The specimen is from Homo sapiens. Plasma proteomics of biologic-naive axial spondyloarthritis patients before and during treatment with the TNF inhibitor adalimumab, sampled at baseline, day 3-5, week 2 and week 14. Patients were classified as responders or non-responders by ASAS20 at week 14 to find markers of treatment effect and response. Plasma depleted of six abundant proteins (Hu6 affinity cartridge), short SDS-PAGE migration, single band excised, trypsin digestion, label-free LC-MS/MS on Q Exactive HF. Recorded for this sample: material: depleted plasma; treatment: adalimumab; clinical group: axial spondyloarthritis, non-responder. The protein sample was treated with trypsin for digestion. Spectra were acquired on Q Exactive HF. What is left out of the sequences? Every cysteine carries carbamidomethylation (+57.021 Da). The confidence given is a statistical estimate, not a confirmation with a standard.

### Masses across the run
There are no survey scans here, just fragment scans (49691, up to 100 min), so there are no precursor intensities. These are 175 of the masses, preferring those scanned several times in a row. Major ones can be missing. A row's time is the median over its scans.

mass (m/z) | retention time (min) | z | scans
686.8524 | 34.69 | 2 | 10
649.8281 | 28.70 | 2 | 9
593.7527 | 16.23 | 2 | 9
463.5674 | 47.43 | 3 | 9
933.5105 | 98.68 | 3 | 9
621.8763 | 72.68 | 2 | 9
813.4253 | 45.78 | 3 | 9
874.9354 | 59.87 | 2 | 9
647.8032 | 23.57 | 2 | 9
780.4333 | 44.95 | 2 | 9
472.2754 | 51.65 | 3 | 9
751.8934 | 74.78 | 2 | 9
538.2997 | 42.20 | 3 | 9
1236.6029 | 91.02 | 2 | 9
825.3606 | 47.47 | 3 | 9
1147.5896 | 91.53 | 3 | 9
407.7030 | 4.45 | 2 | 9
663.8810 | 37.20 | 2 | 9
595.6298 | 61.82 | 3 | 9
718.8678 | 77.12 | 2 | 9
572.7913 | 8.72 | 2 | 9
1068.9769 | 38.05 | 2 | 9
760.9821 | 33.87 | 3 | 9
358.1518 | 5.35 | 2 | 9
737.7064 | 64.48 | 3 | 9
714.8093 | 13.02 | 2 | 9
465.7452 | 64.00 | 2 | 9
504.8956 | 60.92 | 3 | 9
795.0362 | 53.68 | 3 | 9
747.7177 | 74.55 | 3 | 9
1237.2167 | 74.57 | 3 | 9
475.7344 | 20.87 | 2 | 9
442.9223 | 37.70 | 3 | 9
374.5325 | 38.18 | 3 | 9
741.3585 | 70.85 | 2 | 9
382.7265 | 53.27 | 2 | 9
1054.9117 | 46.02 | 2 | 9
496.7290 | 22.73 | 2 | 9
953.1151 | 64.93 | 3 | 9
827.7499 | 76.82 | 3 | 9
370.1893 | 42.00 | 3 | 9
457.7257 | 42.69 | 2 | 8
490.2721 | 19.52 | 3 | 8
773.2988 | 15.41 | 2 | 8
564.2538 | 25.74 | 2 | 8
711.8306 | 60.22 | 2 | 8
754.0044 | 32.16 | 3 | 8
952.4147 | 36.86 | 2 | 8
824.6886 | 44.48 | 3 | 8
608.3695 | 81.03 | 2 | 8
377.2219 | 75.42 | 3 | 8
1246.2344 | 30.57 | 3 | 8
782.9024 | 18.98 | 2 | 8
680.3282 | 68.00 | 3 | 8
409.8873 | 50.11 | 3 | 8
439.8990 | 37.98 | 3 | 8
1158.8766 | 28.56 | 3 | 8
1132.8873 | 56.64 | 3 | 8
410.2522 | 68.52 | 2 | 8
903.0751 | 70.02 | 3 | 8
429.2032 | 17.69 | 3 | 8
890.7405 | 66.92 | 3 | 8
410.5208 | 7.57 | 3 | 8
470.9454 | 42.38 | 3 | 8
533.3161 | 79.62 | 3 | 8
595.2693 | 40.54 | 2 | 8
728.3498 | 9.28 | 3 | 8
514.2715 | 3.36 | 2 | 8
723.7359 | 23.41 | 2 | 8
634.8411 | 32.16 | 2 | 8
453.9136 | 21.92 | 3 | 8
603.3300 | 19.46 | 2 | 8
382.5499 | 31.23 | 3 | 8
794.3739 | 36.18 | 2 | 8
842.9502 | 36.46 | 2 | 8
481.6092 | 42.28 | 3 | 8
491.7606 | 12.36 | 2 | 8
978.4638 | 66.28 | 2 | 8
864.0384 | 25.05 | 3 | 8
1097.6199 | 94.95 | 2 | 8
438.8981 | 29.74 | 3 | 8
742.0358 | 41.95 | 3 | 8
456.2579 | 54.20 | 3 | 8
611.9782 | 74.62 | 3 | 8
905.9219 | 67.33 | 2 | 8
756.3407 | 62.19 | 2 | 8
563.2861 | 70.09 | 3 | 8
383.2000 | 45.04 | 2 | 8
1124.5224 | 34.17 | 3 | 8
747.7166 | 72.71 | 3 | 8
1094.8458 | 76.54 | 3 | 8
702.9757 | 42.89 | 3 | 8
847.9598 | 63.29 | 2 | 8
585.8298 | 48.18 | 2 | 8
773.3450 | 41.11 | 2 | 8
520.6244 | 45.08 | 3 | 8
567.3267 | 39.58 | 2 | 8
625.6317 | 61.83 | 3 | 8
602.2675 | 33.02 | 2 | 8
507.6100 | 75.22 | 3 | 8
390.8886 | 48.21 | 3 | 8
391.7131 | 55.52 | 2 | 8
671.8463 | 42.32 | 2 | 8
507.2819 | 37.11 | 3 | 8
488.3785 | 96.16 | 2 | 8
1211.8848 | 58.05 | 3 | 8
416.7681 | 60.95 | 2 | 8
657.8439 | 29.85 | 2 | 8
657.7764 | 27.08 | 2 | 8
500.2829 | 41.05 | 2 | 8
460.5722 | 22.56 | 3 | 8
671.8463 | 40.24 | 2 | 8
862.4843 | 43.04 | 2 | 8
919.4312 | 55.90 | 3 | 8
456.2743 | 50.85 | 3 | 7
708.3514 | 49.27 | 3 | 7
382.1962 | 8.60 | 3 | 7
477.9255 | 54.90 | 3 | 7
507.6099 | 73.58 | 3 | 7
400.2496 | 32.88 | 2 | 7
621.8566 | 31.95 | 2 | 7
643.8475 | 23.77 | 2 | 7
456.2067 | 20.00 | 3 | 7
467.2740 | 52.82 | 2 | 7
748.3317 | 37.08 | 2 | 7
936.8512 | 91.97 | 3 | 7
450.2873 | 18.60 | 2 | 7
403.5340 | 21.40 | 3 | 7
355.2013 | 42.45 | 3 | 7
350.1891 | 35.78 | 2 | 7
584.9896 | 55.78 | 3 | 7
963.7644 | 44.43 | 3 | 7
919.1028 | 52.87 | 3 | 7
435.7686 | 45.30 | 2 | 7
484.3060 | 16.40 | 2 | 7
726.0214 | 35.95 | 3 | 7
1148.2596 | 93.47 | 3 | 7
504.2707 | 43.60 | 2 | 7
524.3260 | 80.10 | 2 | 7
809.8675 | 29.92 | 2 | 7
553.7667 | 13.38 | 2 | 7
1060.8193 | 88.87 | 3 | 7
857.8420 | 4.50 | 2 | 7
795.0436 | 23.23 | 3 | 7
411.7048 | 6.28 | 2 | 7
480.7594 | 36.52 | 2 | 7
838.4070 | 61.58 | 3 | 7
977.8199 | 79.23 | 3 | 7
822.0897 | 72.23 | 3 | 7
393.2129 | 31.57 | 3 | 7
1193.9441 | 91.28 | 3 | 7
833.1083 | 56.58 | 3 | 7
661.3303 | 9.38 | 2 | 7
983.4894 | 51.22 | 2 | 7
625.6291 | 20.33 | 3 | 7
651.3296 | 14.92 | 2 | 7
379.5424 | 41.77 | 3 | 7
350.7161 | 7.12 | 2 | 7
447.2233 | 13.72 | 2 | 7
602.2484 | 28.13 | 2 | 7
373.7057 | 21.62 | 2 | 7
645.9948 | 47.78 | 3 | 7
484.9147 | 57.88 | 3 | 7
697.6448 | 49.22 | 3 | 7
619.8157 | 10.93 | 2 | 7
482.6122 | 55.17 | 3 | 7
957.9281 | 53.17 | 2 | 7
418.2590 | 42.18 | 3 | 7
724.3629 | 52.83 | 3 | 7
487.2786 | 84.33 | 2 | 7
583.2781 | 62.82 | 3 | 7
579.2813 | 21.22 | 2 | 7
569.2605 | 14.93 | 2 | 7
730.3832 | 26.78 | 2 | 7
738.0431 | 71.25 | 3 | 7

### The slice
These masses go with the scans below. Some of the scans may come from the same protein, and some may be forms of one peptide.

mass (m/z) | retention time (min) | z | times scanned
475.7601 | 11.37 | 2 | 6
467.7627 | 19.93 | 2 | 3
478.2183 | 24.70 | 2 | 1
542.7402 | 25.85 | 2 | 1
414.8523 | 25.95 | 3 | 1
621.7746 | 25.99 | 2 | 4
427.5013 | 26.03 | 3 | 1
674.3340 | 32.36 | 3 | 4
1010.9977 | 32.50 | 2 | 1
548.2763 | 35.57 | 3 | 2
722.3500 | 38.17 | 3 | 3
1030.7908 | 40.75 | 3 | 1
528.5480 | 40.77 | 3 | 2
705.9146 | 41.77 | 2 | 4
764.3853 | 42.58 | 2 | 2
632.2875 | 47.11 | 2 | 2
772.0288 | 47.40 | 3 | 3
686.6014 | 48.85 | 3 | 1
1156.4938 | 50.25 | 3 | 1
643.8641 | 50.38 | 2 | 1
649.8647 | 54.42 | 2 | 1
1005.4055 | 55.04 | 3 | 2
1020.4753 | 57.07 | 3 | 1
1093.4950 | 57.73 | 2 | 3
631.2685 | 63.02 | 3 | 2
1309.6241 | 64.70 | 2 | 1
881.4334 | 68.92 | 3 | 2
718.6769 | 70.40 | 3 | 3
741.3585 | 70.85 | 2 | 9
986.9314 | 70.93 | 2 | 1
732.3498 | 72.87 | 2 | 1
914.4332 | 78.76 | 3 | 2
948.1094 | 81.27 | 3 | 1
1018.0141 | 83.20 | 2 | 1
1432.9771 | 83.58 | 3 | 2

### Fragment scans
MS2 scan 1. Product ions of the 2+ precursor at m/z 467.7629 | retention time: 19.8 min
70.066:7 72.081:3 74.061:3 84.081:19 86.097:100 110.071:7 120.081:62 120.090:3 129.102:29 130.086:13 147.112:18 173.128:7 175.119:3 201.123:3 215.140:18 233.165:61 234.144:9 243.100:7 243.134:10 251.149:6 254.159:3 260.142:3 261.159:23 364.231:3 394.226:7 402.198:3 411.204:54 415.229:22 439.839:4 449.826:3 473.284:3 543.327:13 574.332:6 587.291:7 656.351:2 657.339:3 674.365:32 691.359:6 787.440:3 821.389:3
Marked peaks: 147.112 y1; 415.229 y4; 543.327 y5; 787.440 y7; 394.226 y7^2+; 261.159 b2; 674.365 b6; 129.102 y1-H2O; 130.086 y1-NH3; 656.351 b6-H2O; 657.339 b6-NH3; 233.165 a2; 260.142 int. MK; 70.066 P immonium; 84.081 K-NH3 immonium; 86.097 L/I immonium; 120.081 F immonium
Match: FLMKGPNK - 0.99
From: Complement factor H (CFH, P08603)

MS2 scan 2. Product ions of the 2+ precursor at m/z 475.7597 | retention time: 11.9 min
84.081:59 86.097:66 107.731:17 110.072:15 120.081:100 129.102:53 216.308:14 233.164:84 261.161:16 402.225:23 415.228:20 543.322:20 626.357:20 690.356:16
Against scan 1, the neutral mass is about 15.99 Da heavier. Shared peaks include that scan's b2, y4 and y5. Shifted by that mass, divided by the ion's charge: scan 1's b6 to 690.356, y7^2+ to 402.225.
Marked peaks: 415.228 y4; 543.322 y5; 402.225 y7^2+; 261.161 b2; 690.356 b6; 129.102 y1-H2O; 626.357 y6-CH4SO; 233.164 a2; 84.081 K-NH3 immonium; 86.097 L/I immonium; 120.081 F immonium
Match: FLM[Oxidation]KGPNK - 0.99
From: Complement factor H (CFH, P08603)

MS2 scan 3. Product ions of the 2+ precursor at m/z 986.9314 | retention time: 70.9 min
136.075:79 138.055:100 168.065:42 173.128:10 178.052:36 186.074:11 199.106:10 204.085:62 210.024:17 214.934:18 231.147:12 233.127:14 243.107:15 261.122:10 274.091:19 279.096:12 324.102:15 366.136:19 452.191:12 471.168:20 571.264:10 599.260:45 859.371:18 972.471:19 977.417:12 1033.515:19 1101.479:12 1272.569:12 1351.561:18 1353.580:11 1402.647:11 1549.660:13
Marked peaks: 452.191 b3; 599.260 b4; 859.371 b6; 1272.569 b10; 1549.660 b12; 279.096 y2-NH3; 571.264 a4; 471.168 int. CYF; 136.075 Y immonium
Match: KCYFPYLENGYNQNY - 0.90
From: Complement factor H (CFH, P08603) (or a close relative)

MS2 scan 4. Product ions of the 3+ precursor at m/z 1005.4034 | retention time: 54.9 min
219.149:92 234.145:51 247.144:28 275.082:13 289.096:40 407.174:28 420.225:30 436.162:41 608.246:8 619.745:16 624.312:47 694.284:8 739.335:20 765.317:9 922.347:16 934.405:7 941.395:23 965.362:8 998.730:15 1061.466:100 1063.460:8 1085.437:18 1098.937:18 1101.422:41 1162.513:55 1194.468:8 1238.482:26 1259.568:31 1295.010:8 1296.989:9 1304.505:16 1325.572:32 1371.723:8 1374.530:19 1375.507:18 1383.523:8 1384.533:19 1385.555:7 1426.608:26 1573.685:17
Marked peaks: 234.145 y2; 420.225 y3; 624.312 y5; 739.335 y6; 941.395 y8; 1101.422 y9; 1238.482 y10; 619.745 y10^2+; 1304.505 y22^2+; 1384.533 y23^2+; 247.144 b2; 407.174 b3; 1194.468 y20-H2O^2+; 1375.507 y23-H2O^2+; 219.149 a2
Match: FVCN[Deamidated]SGYKIEGDEEM[Oxidation]HCSDDGFWSK - 0.35
From: Complement factor H (CFH, P08603), if the peptide is right

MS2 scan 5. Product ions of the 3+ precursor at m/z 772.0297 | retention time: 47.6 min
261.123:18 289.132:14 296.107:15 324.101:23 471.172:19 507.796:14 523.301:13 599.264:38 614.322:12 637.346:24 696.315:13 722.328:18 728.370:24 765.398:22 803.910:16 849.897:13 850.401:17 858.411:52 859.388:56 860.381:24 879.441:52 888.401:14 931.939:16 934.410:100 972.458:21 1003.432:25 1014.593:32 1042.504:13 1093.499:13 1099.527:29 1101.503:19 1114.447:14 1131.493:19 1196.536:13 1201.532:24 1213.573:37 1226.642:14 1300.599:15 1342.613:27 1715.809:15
Marked peaks: 523.301 y4; 637.346 y5; 765.398 y6; 879.441 y7; 1042.504 y8; 1099.527 y9; 1213.573 y10; 1342.613 y11; 1715.809 y14; 858.411 y14^2+; 931.939 y15^2+; 1093.499 y17^2+; 289.132 b2; 599.264 b4; 696.315 b5; 859.388 b6; 972.458 b7; 1101.503 b8; 1196.536 y10-NH3; 849.897 y14-NH3^2+; 261.123 int. PY; 296.107 int. CY-CO; 324.101 int. CY; 471.172 int. CYF; 850.401 y14-NH3^2+ M+1
Match: KCYFPYLENGYNQNYGRK - 0.99
From: Complement factor H (CFH, P08603) (or a close relative)

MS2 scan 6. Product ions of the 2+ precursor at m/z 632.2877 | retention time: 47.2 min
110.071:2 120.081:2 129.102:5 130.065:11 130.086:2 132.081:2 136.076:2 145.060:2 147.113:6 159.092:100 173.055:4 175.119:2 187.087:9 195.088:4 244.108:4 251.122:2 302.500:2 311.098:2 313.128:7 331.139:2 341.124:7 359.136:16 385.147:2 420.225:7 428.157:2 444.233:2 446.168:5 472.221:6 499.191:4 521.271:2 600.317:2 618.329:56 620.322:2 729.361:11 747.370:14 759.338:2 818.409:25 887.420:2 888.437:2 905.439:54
Marked peaks: 147.113 y1; 420.225 y3; 521.271 y4; 618.329 y5; 747.370 y6; 818.409 y7; 905.439 y8; 173.055 b2; 359.136 b3; 446.168 b4; 129.102 y1-H2O; 130.086 y1-NH3; 600.317 y5-H2O; 729.361 y6-H2O; 887.420 y8-H2O; 341.124 b3-H2O; 428.157 b4-H2O; 499.191 b5-H2O; 145.060 a2; 331.139 a3; 244.108 int. GW; 472.221 int. PTCI; 159.092 W immonium
Match: DGWSAQ[Deamidated]PTCIK - 0.99
From: Complement factor H (CFH, P08603)

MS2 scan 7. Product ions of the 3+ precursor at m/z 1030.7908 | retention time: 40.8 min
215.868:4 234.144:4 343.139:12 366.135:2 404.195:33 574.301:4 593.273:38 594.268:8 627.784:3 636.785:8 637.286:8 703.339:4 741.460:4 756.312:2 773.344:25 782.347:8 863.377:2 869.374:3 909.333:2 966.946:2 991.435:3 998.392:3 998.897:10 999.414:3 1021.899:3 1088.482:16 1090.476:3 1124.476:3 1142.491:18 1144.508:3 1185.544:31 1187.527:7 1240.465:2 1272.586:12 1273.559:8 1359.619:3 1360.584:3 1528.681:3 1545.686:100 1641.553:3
Marked peaks: 404.195 y3; 574.301 y5; 703.339 y6; 863.377 y7; 991.435 y8; 1088.482 y9; 1185.544 y10; 593.273 y10^2+; 1272.586 y11; 636.785 y11^2+; 1359.619 y12; 1545.686 y13; 773.344 y13^2+; 627.784 y11-H2O^2+; 1528.681 y13-NH3; 637.286 y11^2+ M+1
Match: ISEENETTCYMGKWSSPPQCEGLPCK with an M+2 precursor - 0.85; else ISEEN[Deamidated]ETTCYMGKWSSPPQCEGLPCK with an M+1 precursor - 0.05
Either deamidation, or the instrument picked a heavier isotope.
From: Complement factor H (CFH, P08603)

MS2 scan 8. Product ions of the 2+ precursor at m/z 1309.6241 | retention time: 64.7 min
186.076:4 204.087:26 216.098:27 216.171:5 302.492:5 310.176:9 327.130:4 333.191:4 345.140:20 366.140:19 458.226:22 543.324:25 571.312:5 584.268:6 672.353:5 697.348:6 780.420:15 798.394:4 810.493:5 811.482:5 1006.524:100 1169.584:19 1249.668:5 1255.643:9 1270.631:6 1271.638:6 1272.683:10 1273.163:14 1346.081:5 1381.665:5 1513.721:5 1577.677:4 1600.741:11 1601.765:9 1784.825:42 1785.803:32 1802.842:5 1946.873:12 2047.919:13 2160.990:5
Marked peaks: 310.176 y2; 780.420 y7; 1006.524 y9; 1169.584 y10; 1270.631 y11; 1513.721 y13; 1600.741 y14; 1802.842 y15; 1946.873 y17; 2047.919 y18; 2160.990 y19; 216.098 b2; 345.140 b3; 458.226 b4; 571.312 b5; 672.353 b6; 1381.665 y12-NH3; 1784.825 y15-H2O; 1785.803 y15-NH3; 327.130 b3-H2O; 798.394 b8-H2O; 584.268 int. PEGTQA; 1271.638 y11 M+1
Match: NTEILTGSW[Oxidation]SDQTYPEGTQAIYK - 0.90
From: Complement factor H (CFH, P08603)

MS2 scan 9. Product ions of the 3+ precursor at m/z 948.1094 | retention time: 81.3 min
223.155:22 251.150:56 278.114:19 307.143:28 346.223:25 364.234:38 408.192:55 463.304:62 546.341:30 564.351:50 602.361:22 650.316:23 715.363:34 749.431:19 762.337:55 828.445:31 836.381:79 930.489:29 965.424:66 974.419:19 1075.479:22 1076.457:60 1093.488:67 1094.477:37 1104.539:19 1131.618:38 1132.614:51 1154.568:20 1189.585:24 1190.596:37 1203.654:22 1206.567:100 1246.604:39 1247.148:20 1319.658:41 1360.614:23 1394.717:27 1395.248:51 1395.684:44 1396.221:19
Marked peaks: 307.143 y2; 408.192 y3; 650.316 y5; 836.381 y7; 965.424 y8; 1093.488 y9; 1206.567 y10; 1319.658 y11; 715.363 b7; 828.445 b8; 1360.614 b12; 762.337 b13^2+; 1075.479 y9-H2O; 1076.457 y9-NH3; 278.114 int. NY
Match: DGEKVSVLCQ[Deamidated]ENYLIQEGEEITCK - 0.65; else DGEKVSVLCQEN[Deamidated]YLIQEGEEITCK - 0.20
Too few site-determining ions to place the modification firmly.
From: Complement factor H (CFH, P08603)

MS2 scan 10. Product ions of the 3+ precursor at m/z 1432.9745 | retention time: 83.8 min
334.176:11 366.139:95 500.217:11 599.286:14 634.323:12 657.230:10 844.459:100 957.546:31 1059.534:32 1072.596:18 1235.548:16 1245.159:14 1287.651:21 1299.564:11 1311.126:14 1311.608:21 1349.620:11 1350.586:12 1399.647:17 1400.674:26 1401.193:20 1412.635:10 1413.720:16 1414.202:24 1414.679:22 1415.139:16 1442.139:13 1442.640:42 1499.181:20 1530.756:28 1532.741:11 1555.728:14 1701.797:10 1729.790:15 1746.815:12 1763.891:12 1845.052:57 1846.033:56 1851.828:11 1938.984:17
Marked peaks: 634.323 y5; 844.459 y7; 957.546 y8; 1287.651 y11; 1530.756 y13; 1746.815 y15; 1235.548 y20^2+; 1349.620 y22^2+; 1442.640 y24^2+; 1499.181 y25^2+; 1555.728 y26^2+; 1729.790 y29^2+; 334.176 b3; 1299.564 b11; 1412.635 b12; 500.217 int. PICE; 599.286 int. PICEV
Match: AVYTCNEGYQLLGEIN[Deamidated]YRECDTDGWTNDIPICEVVK with an M+1 precursor - 0.70; else AVYTCN[Deamidated]EGYQLLGEIN[Deamidated]YRECDTDGWTNDIPICEVVK - 0.15
Either deamidation, or the instrument picked a heavier isotope.
From: Complement factor H (CFH, P08603)

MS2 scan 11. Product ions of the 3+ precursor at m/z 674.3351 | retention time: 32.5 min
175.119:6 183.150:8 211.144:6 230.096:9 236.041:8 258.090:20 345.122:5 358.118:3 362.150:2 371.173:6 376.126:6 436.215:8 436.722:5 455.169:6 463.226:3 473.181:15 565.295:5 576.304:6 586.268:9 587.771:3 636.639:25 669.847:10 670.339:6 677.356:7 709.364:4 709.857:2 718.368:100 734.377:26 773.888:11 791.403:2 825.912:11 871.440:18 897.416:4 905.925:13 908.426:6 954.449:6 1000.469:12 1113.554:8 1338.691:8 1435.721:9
Marked peaks: 175.119 y1; 463.226 y4; 576.304 y5; 677.356 y6; 734.377 y7; 871.440 y8; 436.215 y8^2+; 1000.469 y9; 1113.554 y10; 1338.691 y12; 669.847 y12^2+; 1435.721 y13; 718.368 y13^2+; 825.912 y15^2+; 905.925 y16^2+; 954.449 y17^2+; 636.639 y17^3+; 211.144 b2; 371.173 b3; 586.268 b5; 908.426 b8; 709.364 y13-H2O^2+; 709.857 y13-NH3^2+; 773.888 y14-NH3^2+; 897.416 y16-NH3^2+; 183.150 a2; 230.096 int. PC-CO; 258.090 int. PC; 345.122 int. PCS; 358.118 int. CSQ-H2O; 376.126 int. CSQ; 473.181 int. PCSQ; 565.295 int. PPQIE
Match: IPCSQPPQIEHGTINSSR - 0.99
From: Complement factor H (CFH, P08603)

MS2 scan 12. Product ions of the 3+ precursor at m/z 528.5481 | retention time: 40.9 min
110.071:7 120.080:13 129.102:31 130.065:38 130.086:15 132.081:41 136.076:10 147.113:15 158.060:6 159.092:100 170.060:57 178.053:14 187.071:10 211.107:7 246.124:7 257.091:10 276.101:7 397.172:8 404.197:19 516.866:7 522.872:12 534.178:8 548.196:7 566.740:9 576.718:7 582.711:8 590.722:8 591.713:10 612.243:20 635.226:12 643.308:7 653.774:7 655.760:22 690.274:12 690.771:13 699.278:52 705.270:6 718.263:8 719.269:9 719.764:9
Marked peaks: 147.113 y1; 404.197 y3; 612.243 y10^2+; 655.760 y11^2+; 699.278 y12^2+; 129.102 y1-H2O; 130.086 y1-NH3; 690.274 y12-H2O^2+; 690.771 y12-NH3^2+; 246.124 a2; 522.872 prec-NH3^3+; 159.092 W immonium
Match: WSSPPQCEGLPCK with a calcium ion in place of two protons (+37.947 Da) (unlocalised) - 0.40
From: Complement factor H (CFH, P08603), if the peptide is right

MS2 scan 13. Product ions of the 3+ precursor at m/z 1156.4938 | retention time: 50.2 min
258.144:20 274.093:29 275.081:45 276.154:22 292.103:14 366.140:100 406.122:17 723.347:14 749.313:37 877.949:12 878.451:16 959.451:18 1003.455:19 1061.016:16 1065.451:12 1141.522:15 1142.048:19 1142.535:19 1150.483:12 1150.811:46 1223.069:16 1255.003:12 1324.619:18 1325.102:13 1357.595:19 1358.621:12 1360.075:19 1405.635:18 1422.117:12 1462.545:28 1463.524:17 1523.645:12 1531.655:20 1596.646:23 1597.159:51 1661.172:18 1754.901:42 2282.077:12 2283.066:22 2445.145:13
Marked peaks: 276.154 y2; 749.313 y6; 959.451 y8; 723.347 y12^2+; 1003.455 y17^2+; 1531.655 y26^2+; 275.081 b2; 406.122 b3; 1462.545 b12; 1255.003 b21^2+; 1360.075 b23^2+; 1596.646 b27^2+; 1661.172 b28^2+; 258.144 y2-H2O; 1223.069 y21-H2O^2+; 1150.483 prec-H2O^3+; 1150.811 prec-NH3^3+; 1597.159 b27^2+ M+1
Match: CNMGYEYSERGDAVCTESGWRPLPSCEEK - 0.90
From: Complement factor H (CFH, P08603)

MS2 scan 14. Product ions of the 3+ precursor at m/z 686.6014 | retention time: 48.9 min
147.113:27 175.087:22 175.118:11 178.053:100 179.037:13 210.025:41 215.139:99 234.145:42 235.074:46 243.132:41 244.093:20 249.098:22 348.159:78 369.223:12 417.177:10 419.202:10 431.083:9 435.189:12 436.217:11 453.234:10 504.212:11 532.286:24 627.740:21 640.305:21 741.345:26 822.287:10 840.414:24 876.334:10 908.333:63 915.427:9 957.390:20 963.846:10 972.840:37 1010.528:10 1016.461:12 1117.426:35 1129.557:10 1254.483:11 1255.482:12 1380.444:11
Marked peaks: 147.113 y1; 234.145 y2; 436.217 y3; 640.305 y5; 957.390 y8; 1117.426 y9; 1254.483 y10; 627.740 y10^2+; 908.333 y15^2+; 972.840 y16^2+; 243.132 b2; 963.846 y16-H2O^2+; 215.139 a2; 1255.482 y10 M+1
Match: IEGDEEMHCSDDGFW[Oxidation]SK - 0.90
From: Complement factor H (CFH, P08603)

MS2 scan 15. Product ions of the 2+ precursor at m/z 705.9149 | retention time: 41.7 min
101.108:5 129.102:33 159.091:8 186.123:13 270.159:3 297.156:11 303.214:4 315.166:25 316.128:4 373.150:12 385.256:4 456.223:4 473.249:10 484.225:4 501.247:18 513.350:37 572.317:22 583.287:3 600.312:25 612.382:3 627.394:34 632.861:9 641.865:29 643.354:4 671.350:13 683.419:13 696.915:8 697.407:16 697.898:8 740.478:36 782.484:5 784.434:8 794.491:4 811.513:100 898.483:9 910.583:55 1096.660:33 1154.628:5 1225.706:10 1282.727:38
Marked peaks: 303.214 y2; 513.350 y4; 627.394 y5; 740.478 y6; 811.513 y7; 910.583 y8; 1096.660 y9; 1225.706 y10; 1282.727 y11; 641.865 y11^2+; 186.123 b2; 315.166 b3; 501.247 b4; 600.312 b5; 671.350 b6; 784.434 b7; 898.483 b8; 632.861 b11^2+; 129.102 y1-H2O; 794.491 y7-NH3; 297.156 b3-H2O; 583.287 b5-NH3; 101.108 a1; 473.249 a4; 572.317 a5; 643.354 a6; 696.915 prec-H2O^2+; 697.407 prec-NH3^2+; 316.128 int. EW; 373.150 int. GEW; 159.091 W immonium
Match: KGEWVALNPLRK - 0.99
From: Complement factor H (CFH, P08603)

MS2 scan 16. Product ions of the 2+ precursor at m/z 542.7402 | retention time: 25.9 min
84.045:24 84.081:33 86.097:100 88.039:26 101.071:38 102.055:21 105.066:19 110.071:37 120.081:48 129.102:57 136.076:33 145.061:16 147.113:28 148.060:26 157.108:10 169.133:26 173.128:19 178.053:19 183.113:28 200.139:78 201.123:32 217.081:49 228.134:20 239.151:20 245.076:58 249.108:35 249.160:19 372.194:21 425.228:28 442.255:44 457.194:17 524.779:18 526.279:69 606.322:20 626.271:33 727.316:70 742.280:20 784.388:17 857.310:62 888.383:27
Marked peaks: 626.271 y4; 727.316 y5; 245.076 b2; 157.108 y1-H2O; 88.039 a1; 217.081 a2; 84.045 E-H2O immonium; 86.097 L/I immonium; 101.071 Q immonium; 102.055 E immonium; 136.076 Y immonium
Match: DEITYQCR - 0.65
From: Complement factor H (CFH, P08603), if the peptide is right

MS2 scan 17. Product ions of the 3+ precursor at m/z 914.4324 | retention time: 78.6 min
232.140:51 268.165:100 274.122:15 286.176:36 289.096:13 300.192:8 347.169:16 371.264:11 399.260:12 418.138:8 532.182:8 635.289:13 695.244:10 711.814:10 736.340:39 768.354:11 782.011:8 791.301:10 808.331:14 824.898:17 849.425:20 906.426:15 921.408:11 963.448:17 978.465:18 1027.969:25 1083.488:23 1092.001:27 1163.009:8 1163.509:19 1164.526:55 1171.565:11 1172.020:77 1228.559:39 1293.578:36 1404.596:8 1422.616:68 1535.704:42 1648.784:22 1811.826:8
Marked peaks: 232.140 y2; 347.169 y3; 635.289 y5; 736.340 y6; 849.425 y7; 978.465 y8; 1164.526 y10; 1293.578 y11; 1422.616 y12; 711.814 y12^2+; 1535.704 y13; 768.354 y13^2+; 1648.784 y14; 824.898 y14^2+; 906.426 y15^2+; 963.448 y16^2+; 1027.969 y17^2+; 1092.001 y18^2+; 1172.020 y19^2+; 1228.559 y20^2+; 286.176 b3; 399.260 b4; 1404.596 y12-H2O; 1083.488 y18-NH3^2+; 1163.009 y19-H2O^2+; 1163.509 y19-NH3^2+; 268.165 b3-H2O; 371.264 a4; 274.122 int. LC; 289.096 int. CQ; 300.192 int. SVL; 418.138 int. CQE; 532.182 int. CQEN
Match: VSVLCQENYLIQ[Deamidated]EGEEITCKDGR - 0.99
From: Complement factor H (CFH, P08603)

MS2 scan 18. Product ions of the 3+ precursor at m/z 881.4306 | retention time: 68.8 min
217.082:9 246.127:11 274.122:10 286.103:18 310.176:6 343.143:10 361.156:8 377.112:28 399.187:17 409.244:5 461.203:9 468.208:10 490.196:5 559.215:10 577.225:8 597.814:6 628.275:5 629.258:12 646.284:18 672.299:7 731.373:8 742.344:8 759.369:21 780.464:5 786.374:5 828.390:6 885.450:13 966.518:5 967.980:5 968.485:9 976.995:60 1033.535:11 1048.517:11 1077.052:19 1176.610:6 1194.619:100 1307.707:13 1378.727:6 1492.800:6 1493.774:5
Marked peaks: 310.176 y2; 409.244 y3; 780.464 y6; 966.518 y8; 1194.619 y10; 597.814 y10^2+; 1307.707 y11; 1378.727 y12; 976.995 y17^2+; 1033.535 y18^2+; 1077.052 y19^2+; 217.082 b2; 377.112 b3; 490.196 b4; 577.225 b5; 1176.610 y10-H2O; 967.980 y17-H2O^2+; 968.485 y17-NH3^2+; 559.215 b5-H2O; 672.299 b6-H2O; 246.127 int. CL-CO; 274.122 int. CL; 343.143 int. CLS-H2O; 361.156 int. CLS; 461.203 int. PSFE; 646.284 int. PSFENA
Match: TDCLSLPSFENAIPMGEKKDVYK - 0.99
From: Complement factor H (CFH, P08603)

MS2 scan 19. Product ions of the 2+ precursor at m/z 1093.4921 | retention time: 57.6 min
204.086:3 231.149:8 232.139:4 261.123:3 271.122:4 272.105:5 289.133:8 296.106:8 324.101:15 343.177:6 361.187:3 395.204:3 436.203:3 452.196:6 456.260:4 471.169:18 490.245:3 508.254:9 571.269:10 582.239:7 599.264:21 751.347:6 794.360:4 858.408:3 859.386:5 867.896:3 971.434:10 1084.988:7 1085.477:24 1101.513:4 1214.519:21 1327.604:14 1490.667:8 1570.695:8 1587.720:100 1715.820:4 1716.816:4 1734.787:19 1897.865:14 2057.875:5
Against scan 5, the neutral mass is about 128.10 Da lighter. The peaks in common include scan 5's b2, b4, b6 and b8. Moved by the same mass: scan 5's y4 to 395.204 (y3 here), y7 to 751.347 (y6 here), y9 to 971.434 (y8 here), y10 to 1085.477 (y9 here), y11 to 1214.519 (y10 here).
Marked peaks: 232.139 y2; 395.204 y3; 751.347 y6; 971.434 y8; 1085.477 y9; 1214.519 y10; 1327.604 y11; 1490.667 y12; 1587.720 y13; 794.360 y13^2+; 1734.787 y14; 867.896 y14^2+; 1897.865 y15; 2057.875 y16; 289.133 b2; 452.196 b3; 599.264 b4; 859.386 b6; 1101.513 b8; 1570.695 y13-NH3; 271.122 b2-H2O; 272.105 b2-NH3; 582.239 b4-NH3; 571.269 a4; 1084.988 prec-NH3^2+; 261.123 int. PY; 296.106 int. CY-CO; 324.101 int. CY; 471.169 int. CYF
Match: KCYFPYLENGYNQNYGR - 0.99
From: Complement factor H (CFH, P08603) (or a close relative)

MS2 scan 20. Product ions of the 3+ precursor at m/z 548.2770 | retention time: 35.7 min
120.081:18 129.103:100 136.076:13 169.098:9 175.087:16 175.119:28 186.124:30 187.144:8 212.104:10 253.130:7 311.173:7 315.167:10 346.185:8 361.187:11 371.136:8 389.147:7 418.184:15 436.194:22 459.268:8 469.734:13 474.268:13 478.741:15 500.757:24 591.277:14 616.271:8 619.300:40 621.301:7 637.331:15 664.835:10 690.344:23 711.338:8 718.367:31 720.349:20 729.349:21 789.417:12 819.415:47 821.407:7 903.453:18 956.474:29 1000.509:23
Marked peaks: 175.119 y1; 346.185 y3; 459.268 y4; 619.300 y5; 718.367 y6; 819.415 y7; 956.474 y8; 478.741 y8^2+; 664.835 y11^2+; 729.349 y12^2+; 186.124 b2; 315.167 b3; 469.734 y8-H2O^2+; 720.349 y12-H2O^2+; 169.098 b2-NH3; 371.136 int. EGW[Oxidation]-H2O; 389.147 int. EGW[Oxidation]
Match: GKEGW[Oxidation]IHTVCINGR - 0.70
From: Complement factor H (CFH, P08603), if the peptide is right

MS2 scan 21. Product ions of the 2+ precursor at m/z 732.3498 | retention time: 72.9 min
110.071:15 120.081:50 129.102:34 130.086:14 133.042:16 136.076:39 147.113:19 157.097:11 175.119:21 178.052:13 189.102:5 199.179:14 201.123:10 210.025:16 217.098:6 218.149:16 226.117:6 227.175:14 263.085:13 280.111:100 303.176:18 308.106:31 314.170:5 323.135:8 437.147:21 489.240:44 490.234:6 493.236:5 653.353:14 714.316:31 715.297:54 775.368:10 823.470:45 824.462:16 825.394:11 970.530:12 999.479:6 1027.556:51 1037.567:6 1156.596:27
Marked peaks: 147.113 y1; 218.149 y2; 653.353 y7; 823.470 y9; 970.530 y10; 1027.556 y11; 1156.596 y12; 308.106 b2; 437.147 b3; 129.102 y1-H2O; 130.086 y1-NH3; 201.123 y2-NH3; 133.042 a1; 280.111 a2; 226.117 int. GPA; 323.135 int. D[Dehydrated]GPA; 120.081 F immonium
Match: CFEGFGID[Dehydrated]GPAIAK - 0.85
From: Complement factor H (CFH, P08603)

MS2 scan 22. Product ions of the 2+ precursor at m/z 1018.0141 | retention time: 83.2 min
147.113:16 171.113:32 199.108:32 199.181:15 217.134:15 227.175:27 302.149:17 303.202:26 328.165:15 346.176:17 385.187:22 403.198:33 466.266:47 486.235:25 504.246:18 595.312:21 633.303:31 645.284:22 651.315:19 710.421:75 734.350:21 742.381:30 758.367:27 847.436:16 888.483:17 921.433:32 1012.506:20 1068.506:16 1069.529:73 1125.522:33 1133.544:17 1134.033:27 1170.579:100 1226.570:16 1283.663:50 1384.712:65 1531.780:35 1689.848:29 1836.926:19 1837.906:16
Marked peaks: 147.113 y1; 303.202 y3; 466.266 y4; 595.312 y5; 742.381 y6; 1012.506 y9; 1069.529 y10; 1170.579 y11; 1283.663 y12; 1384.712 y13; 1531.780 y14; 1689.848 y16; 1836.926 y17; 199.108 b2; 346.176 b3; 403.198 b4; 504.246 b5; 651.315 b6; 328.165 b3-H2O; 385.187 b4-H2O; 486.235 b5-H2O; 633.303 b6-H2O; 734.350 b7-H2O; 847.436 b8-H2O; 171.113 a2; 302.149 int. PFG
Match: TPFGTFTLTGGNVFEYGVK - 0.99
From: Complement factor H (CFH, P08603)

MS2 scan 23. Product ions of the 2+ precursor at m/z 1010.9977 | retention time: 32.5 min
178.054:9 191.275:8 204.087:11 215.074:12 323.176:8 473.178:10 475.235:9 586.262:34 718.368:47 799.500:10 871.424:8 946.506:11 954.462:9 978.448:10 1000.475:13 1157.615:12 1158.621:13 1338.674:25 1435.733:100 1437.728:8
The same neutral mass as scan 11, in a different charge state and at about the same time. The peaks in common include scan 11's b5, y8, y9, y12, y13, y13^2+ and y17^2+.
Marked peaks: 871.424 y8; 1000.475 y9; 1338.674 y12; 1435.733 y13; 718.368 y13^2+; 954.462 y17^2+; 586.262 b5; 473.178 int. PCSQ
Match: IPCSQPPQIEHGTINSSR - 0.90
From: Complement factor H (CFH, P08603)

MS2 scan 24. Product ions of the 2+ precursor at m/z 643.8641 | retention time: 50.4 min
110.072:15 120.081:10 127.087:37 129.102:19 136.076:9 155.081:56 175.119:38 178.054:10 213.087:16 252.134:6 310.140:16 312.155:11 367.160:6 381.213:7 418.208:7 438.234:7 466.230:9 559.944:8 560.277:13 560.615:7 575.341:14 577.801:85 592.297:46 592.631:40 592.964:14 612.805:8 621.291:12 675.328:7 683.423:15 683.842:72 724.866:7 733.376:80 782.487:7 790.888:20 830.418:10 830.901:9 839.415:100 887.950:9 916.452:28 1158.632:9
Marked peaks: 175.119 y1; 683.423 y6; 782.487 y7; 1158.632 y10
Match: KGEW[Trp->Kynurenin]VALNPLR - 0.40
From: Complement factor H (CFH, P08603), if the peptide is right

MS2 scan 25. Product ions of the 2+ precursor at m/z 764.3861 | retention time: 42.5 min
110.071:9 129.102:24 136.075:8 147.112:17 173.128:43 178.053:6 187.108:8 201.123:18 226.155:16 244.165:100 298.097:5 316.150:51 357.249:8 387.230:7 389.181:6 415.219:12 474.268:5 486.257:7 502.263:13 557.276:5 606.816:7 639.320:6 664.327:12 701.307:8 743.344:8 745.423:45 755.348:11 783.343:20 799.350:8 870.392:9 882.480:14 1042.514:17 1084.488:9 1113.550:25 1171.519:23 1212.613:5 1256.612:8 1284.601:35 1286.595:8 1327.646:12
Marked peaks: 147.112 y1; 244.165 y2; 357.249 y3; 745.423 y7; 882.480 y8; 1042.514 y9; 1113.550 y10; 557.276 y10^2+; 1212.613 y11; 606.816 y11^2+; 1327.646 y12; 664.327 y12^2+; 201.123 b2; 316.150 b3; 415.219 b4; 486.257 b5; 783.343 b7; 1171.519 b11; 1284.601 b12; 129.102 y1-H2O; 226.155 y2-H2O; 173.128 a2; 755.348 a7; 1256.612 a12; 298.097 int. CH; 389.181 int. PGYA; 502.263 int. PGYAL; 110.071 H immonium; 136.075 Y immonium
Match: SIDVACHPGYALPK - 0.99
From: Complement factor H (CFH, P08603)

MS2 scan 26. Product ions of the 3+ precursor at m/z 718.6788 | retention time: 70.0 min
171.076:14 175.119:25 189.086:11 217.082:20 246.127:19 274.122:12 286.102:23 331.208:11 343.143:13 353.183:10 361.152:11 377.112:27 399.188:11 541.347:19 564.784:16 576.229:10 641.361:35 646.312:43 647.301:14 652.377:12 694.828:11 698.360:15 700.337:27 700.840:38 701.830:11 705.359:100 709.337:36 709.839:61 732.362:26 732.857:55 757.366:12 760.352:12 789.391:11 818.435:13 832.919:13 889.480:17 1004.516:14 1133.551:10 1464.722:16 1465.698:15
Compared with scan 18, the neutral mass is about 488.26 Da lighter. The peaks in common include that scan's b2 and b3. Shifted by that mass, divided by the ion's charge: scan 18's y17^2+ to 732.857 (y13^2+ here), y18^2+ to 789.391 (y14^2+ here), y19^2+ to 832.919 (y15^2+ here).
Marked peaks: 705.359 y6; 353.183 y6^2+; 818.435 y7; 889.480 y8; 1004.516 y9; 1133.551 y10; 1464.722 y13; 732.857 y13^2+; 789.391 y14^2+; 832.919 y15^2+; 217.082 b2; 377.112 b3; 641.361 y6-CH4SO; 189.086 a2; 343.143 int. CLS-H2O; 361.152 int. CLS; 576.229 int. PSFEN[Deamidated]
Match: TDCLSLPSFEN[Deamidated]AIPM[Oxidation]GEKK - 0.95
From: Complement factor H (CFH, P08603)

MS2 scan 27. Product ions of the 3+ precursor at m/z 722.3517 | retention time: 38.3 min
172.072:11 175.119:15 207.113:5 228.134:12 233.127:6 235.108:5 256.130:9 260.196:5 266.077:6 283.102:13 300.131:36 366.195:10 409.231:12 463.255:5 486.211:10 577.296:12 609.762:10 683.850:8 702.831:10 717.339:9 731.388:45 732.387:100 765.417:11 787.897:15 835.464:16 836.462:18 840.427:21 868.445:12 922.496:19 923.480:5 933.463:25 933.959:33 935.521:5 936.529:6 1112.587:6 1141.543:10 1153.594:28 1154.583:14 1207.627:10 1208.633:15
Marked peaks: 175.119 y1; 731.388 y6; 366.195 y6^2+; 868.445 y7; 683.850 y11^2+; 732.387 y12^2+; 840.427 y14^2+; 933.463 y15^2+; 172.072 b2; 300.131 b3; 486.211 b4; 787.897 y13-H2O^2+; 283.102 b3-NH3; 933.959 y15^2+ M+1
Match: NGQWSEPPKCLHPCVISR - 0.99
From: Complement factor H (CFH, P08603) (or a close relative)

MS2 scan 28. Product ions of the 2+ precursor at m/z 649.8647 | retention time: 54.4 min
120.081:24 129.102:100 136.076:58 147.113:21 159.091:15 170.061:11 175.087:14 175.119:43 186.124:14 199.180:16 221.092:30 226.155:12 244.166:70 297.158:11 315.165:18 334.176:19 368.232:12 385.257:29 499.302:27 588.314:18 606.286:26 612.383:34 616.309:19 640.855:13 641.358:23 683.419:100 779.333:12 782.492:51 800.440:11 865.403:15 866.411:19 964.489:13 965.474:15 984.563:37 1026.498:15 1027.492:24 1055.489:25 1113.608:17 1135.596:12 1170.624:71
Against scan 15, the neutral mass is about 112.10 Da lighter. Shared peaks include scan 15's b2 and b3. Shifted by that mass: that scan's y9 to 984.563 (y8 here), y10 to 1113.608 (y9 here), y11 to 1170.624 (y10 here).
Marked peaks: 175.119 y1; 385.257 y3; 499.302 y4; 612.383 y5; 683.419 y6; 782.492 y7; 984.563 y8; 1113.608 y9; 1170.624 y10; 186.124 b2; 315.165 b3; 616.309 b5; 368.232 y3-NH3; 297.158 b3-H2O; 588.314 a5; 640.855 prec-H2O^2+; 641.358 prec-NH3^2+; 159.091 W immonium
Match: KGEW[Oxidation]VALNPLR - 0.90
From: Complement factor H (CFH, P08603)

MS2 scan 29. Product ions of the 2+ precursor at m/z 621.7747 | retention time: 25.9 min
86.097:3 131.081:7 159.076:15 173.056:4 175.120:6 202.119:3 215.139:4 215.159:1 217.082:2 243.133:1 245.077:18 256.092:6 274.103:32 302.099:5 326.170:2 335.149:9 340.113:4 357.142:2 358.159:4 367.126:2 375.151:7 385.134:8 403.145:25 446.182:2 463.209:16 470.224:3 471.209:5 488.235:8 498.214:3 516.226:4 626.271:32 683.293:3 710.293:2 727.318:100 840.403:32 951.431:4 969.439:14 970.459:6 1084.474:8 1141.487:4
Marked peaks: 175.120 y1; 335.149 y2; 463.209 y3; 626.271 y4; 727.318 y5; 840.403 y6; 969.439 y7; 1084.474 y8; 1141.487 y9; 159.076 b2; 274.103 b3; 403.145 b4; 516.226 b5; 446.182 y3-NH3; 710.293 y5-NH3; 951.431 y7-H2O; 256.092 b3-H2O; 385.134 b4-H2O; 498.214 b5-H2O; 131.081 a2; 375.151 a4; 488.235 a5; 173.056 int. GD; 215.139 int. IT; 217.082 int. DE-CO; 243.133 int. EI; 245.077 int. DE; 302.099 int. GDE; 358.159 int. DEI; 86.097 L/I immonium
Match: TGDEITYQCR - 0.99
From: Complement factor H (CFH, P08603)

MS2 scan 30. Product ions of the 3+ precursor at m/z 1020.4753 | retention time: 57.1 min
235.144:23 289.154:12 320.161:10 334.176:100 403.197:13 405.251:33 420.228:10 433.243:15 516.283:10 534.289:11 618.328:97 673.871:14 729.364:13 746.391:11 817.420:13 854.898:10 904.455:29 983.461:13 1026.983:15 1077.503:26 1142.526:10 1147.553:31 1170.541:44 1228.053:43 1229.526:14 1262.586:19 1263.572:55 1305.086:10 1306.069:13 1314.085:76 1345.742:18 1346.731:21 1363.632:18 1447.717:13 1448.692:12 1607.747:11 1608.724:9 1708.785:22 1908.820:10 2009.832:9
Marked peaks: 420.228 y3; 618.328 y5; 746.391 y6; 817.420 y7; 904.455 y8; 1147.553 y10; 1262.586 y11; 1447.717 y13; 1607.747 y14; 1708.785 y15; 854.898 y15^2+; 983.461 y18^2+; 1026.983 y19^2+; 1077.503 y20^2+; 1170.541 y22^2+; 1228.053 y23^2+; 1263.572 y24^2+; 1314.085 y25^2+; 1363.632 y26^2+; 334.176 b3; 433.243 b4; 534.289 b5; 403.197 y3-NH3; 729.364 y6-NH3; 1305.086 y25-H2O^2+; 516.283 b5-H2O; 405.251 a4; 320.161 int. GYV
Match: LGYVTADGETSGSITCGKDGWSAQPTCIK - 0.99
From: Complement factor H (CFH, P08603)

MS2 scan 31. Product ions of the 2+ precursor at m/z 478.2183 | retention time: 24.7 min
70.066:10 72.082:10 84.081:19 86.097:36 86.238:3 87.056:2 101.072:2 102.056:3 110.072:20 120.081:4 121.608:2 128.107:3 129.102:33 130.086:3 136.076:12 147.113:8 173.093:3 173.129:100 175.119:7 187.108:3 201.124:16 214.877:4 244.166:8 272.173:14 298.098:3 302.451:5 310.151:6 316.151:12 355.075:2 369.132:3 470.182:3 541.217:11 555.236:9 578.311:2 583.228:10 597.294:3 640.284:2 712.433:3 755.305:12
Against scan 25, the neutral mass is about 572.34 Da lighter. The peaks in common include scan 25's b2 and b3. Shifted by that mass: that scan's y7 to 173.093 (y2 here), y8 to 310.151 (y3 here), y9 to 470.182 (y4 here), y10 to 541.217 (y5 here), y11 to 640.284 (y6 here).
Marked peaks: 173.093 y2; 310.151 y3; 470.182 y4; 541.217 y5; 640.284 y6; 755.305 y7; 201.124 b2; 316.151 b3; 173.129 a2; 298.098 int. CH; 369.132 int. ACH; 70.066 P immonium; 72.082 V immonium; 86.097 L/I immonium; 110.072 H immonium
Match: SIDVACHPG - 0.99
From: Complement factor H (CFH, P08603)

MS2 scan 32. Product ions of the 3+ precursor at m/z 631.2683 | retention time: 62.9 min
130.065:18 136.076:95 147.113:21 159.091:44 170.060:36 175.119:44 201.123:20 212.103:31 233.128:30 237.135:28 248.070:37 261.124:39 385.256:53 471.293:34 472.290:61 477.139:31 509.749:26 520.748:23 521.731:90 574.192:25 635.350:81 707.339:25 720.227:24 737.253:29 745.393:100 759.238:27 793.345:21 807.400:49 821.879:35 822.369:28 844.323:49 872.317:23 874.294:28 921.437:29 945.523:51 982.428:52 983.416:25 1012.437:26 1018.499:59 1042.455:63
Marked peaks: no assignments
Match: no peptide assigned

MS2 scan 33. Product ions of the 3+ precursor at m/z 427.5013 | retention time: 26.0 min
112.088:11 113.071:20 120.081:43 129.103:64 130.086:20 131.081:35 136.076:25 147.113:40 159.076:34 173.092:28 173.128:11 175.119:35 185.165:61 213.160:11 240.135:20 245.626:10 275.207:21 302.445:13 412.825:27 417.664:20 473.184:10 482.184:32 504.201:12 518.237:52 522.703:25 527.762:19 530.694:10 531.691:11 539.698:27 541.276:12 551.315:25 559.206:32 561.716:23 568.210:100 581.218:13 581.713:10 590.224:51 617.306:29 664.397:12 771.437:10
Marked peaks: 175.119 y1; 504.201 y7^2+; 561.716 y8^2+; 590.224 y9^2+; 159.076 b2; 581.218 y9-H2O^2+; 581.713 y9-NH3^2+; 131.081 a2; 112.088 R-NH3 immonium; 136.076 Y immonium
Match: TGDEITYQCR plus a calcium ion in place of two protons (+37.947 Da), site not determined - 0.30
From: Complement factor H (CFH, P08603), if the peptide is right

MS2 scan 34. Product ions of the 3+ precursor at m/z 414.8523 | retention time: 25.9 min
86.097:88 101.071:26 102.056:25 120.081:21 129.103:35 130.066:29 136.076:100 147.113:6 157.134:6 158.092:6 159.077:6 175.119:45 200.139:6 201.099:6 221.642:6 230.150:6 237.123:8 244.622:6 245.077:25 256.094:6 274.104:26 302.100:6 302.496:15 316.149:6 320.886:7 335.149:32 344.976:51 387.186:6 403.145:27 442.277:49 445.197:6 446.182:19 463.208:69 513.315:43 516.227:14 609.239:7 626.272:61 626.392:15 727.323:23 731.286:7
The same neutral mass as scan 29, at another charge and at about the same time. The peaks in common include scan 29's b3, b4, b5, y1, y2, y3, y4 and y5.
Marked peaks: 175.119 y1; 335.149 y2; 463.208 y3; 626.272 y4; 727.323 y5; 159.077 b2; 274.104 b3; 403.145 b4; 516.227 b5; 158.092 y1-NH3; 445.197 y3-H2O; 446.182 y3-NH3; 256.094 b3-H2O; 245.077 int. DE; 302.100 int. GDE; 86.097 L/I immonium; 101.071 Q immonium; 102.056 E immonium; 136.076 Y immonium
Match: TGDEITYQCR - 0.99
From: Complement factor H (CFH, P08603)

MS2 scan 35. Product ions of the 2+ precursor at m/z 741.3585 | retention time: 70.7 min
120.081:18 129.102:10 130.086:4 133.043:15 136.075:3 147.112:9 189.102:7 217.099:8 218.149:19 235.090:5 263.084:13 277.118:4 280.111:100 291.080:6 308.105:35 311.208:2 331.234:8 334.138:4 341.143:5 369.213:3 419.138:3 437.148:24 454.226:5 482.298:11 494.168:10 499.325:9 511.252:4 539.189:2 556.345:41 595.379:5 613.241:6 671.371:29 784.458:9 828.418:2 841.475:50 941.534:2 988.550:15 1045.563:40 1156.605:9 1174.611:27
Relative to scan 21, this peptide measures about 18.02 Da heavier. The peaks in common include scan 21's b2, b3, y1 and y2. Shifted by that mass: scan 21's y7 to 671.371, y9 to 841.475, y10 to 988.550, y11 to 1045.563, y12 to 1174.611.
Marked peaks: 147.112 y1; 218.149 y2; 331.234 y3; 499.325 y5; 556.345 y6; 671.371 y7; 784.458 y8; 841.475 y9; 988.550 y10; 1045.563 y11; 1174.611 y12; 308.105 b2; 437.148 b3; 494.168 b4; 129.102 y1-H2O; 130.086 y1-NH3; 482.298 y5-NH3; 1156.605 y12-H2O; 419.138 b3-H2O; 133.043 a1; 280.111 a2; 277.118 int. FE; 334.138 int. FEG; 341.143 int. DGPA; 120.081 F immonium
Match: CFEGFGIDGPAIAK - 0.99
From: Complement factor H (CFH, P08603)

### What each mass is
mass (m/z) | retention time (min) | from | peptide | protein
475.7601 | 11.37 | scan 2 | FLM[Oxidation]KGPNK | CFH
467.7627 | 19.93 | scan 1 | FLMKGPNK | CFH
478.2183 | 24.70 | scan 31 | SIDVACHPG | CFH
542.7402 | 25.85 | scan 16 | DEITYQCR (uncertain) | CFH, if the peptide is right
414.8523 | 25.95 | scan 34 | TGDEITYQCR | CFH
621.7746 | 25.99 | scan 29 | TGDEITYQCR | CFH
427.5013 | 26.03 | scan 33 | TGDEITYQCR, carrying a calcium ion in place of two protons (+37.947 Da) at an undetermined site (only a guess) | CFH, if the peptide is right
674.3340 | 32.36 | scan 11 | IPCSQPPQIEHGTINSSR | CFH
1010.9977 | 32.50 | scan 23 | IPCSQPPQIEHGTINSSR | CFH
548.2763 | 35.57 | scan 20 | GKEGW[Oxidation]IHTVCINGR (uncertain) | CFH, if the peptide is right
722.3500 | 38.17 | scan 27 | NGQWSEPPKCLHPCVISR | CFH (or a close relative)
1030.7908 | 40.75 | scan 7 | ISEENETTCYMGKWSSPPQCEGLPCK with an M+2 precursor | CFH
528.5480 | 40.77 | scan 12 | WSSPPQCEGLPCK, carrying a calcium ion in place of two protons (+37.947 Da) at an undetermined site (only a guess) | CFH, if the peptide is right
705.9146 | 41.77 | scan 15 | KGEWVALNPLRK | CFH
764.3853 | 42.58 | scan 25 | SIDVACHPGYALPK | CFH
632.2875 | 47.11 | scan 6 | DGWSAQ[Deamidated]PTCIK | CFH
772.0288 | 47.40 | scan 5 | KCYFPYLENGYNQNYGRK | CFH (or a close relative)
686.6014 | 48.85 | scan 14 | IEGDEEMHCSDDGFW[Oxidation]SK | CFH
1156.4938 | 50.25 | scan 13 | CNMGYEYSERGDAVCTESGWRPLPSCEEK | CFH
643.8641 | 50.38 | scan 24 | KGEW[Trp->Kynurenin]VALNPLR (only a guess) | CFH, if the peptide is right
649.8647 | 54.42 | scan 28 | KGEW[Oxidation]VALNPLR | CFH
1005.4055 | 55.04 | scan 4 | FVCN[Deamidated]SGYKIEGDEEM[Oxidation]HCSDDGFWSK (only a guess) | CFH, if the peptide is right
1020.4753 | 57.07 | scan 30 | LGYVTADGETSGSITCGKDGWSAQPTCIK | CFH
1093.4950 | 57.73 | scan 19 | KCYFPYLENGYNQNYGR | CFH (or a close relative)
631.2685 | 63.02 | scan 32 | unlabelled | -
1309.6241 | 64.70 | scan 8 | NTEILTGSW[Oxidation]SDQTYPEGTQAIYK | CFH
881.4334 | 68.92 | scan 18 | TDCLSLPSFENAIPMGEKKDVYK | CFH
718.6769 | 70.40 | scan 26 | TDCLSLPSFEN[Deamidated]AIPM[Oxidation]GEKK | CFH
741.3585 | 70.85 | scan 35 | CFEGFGIDGPAIAK | CFH
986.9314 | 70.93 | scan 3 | KCYFPYLENGYNQNY | CFH (or a close relative)
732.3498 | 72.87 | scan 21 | CFEGFGID[Dehydrated]GPAIAK | CFH
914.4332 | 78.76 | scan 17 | VSVLCQENYLIQ[Deamidated]EGEEITCKDGR | CFH
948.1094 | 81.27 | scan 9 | DGEKVSVLCQ[Deamidated]ENYLIQEGEEITCK (site uncertain) | CFH
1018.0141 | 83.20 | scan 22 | TPFGTFTLTGGNVFEYGVK | CFH
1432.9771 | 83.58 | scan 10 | AVYTCNEGYQLLGEIN[Deamidated]YRECDTDGWTNDIPICEVVK with an M+1 precursor (uncertain) | CFH

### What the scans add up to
- Scans 1, 2, 3, 5, 6, 7, 8, 9, 10, 11, 13, 14, 15, 17, 18, 19, 21, 22, 23, 25, 26, 27, 28, 29, 30, 31, 34 and 35: 24 peptides of Complement factor H (CFH, P08603). These scans cover residues 29-51, 68-79, 91-145, 184-200, 237-265, 286-295, 388-405, 411-424, 479-507, 663-670, 831-857, 868-885, 907-932, 959-972, 987-1009 and 1154-1171 of its 1231 residues. 4 of the peptides could also come from a close relative. Scans 4, 12, 16, 20, 24 and 33 may belong here too.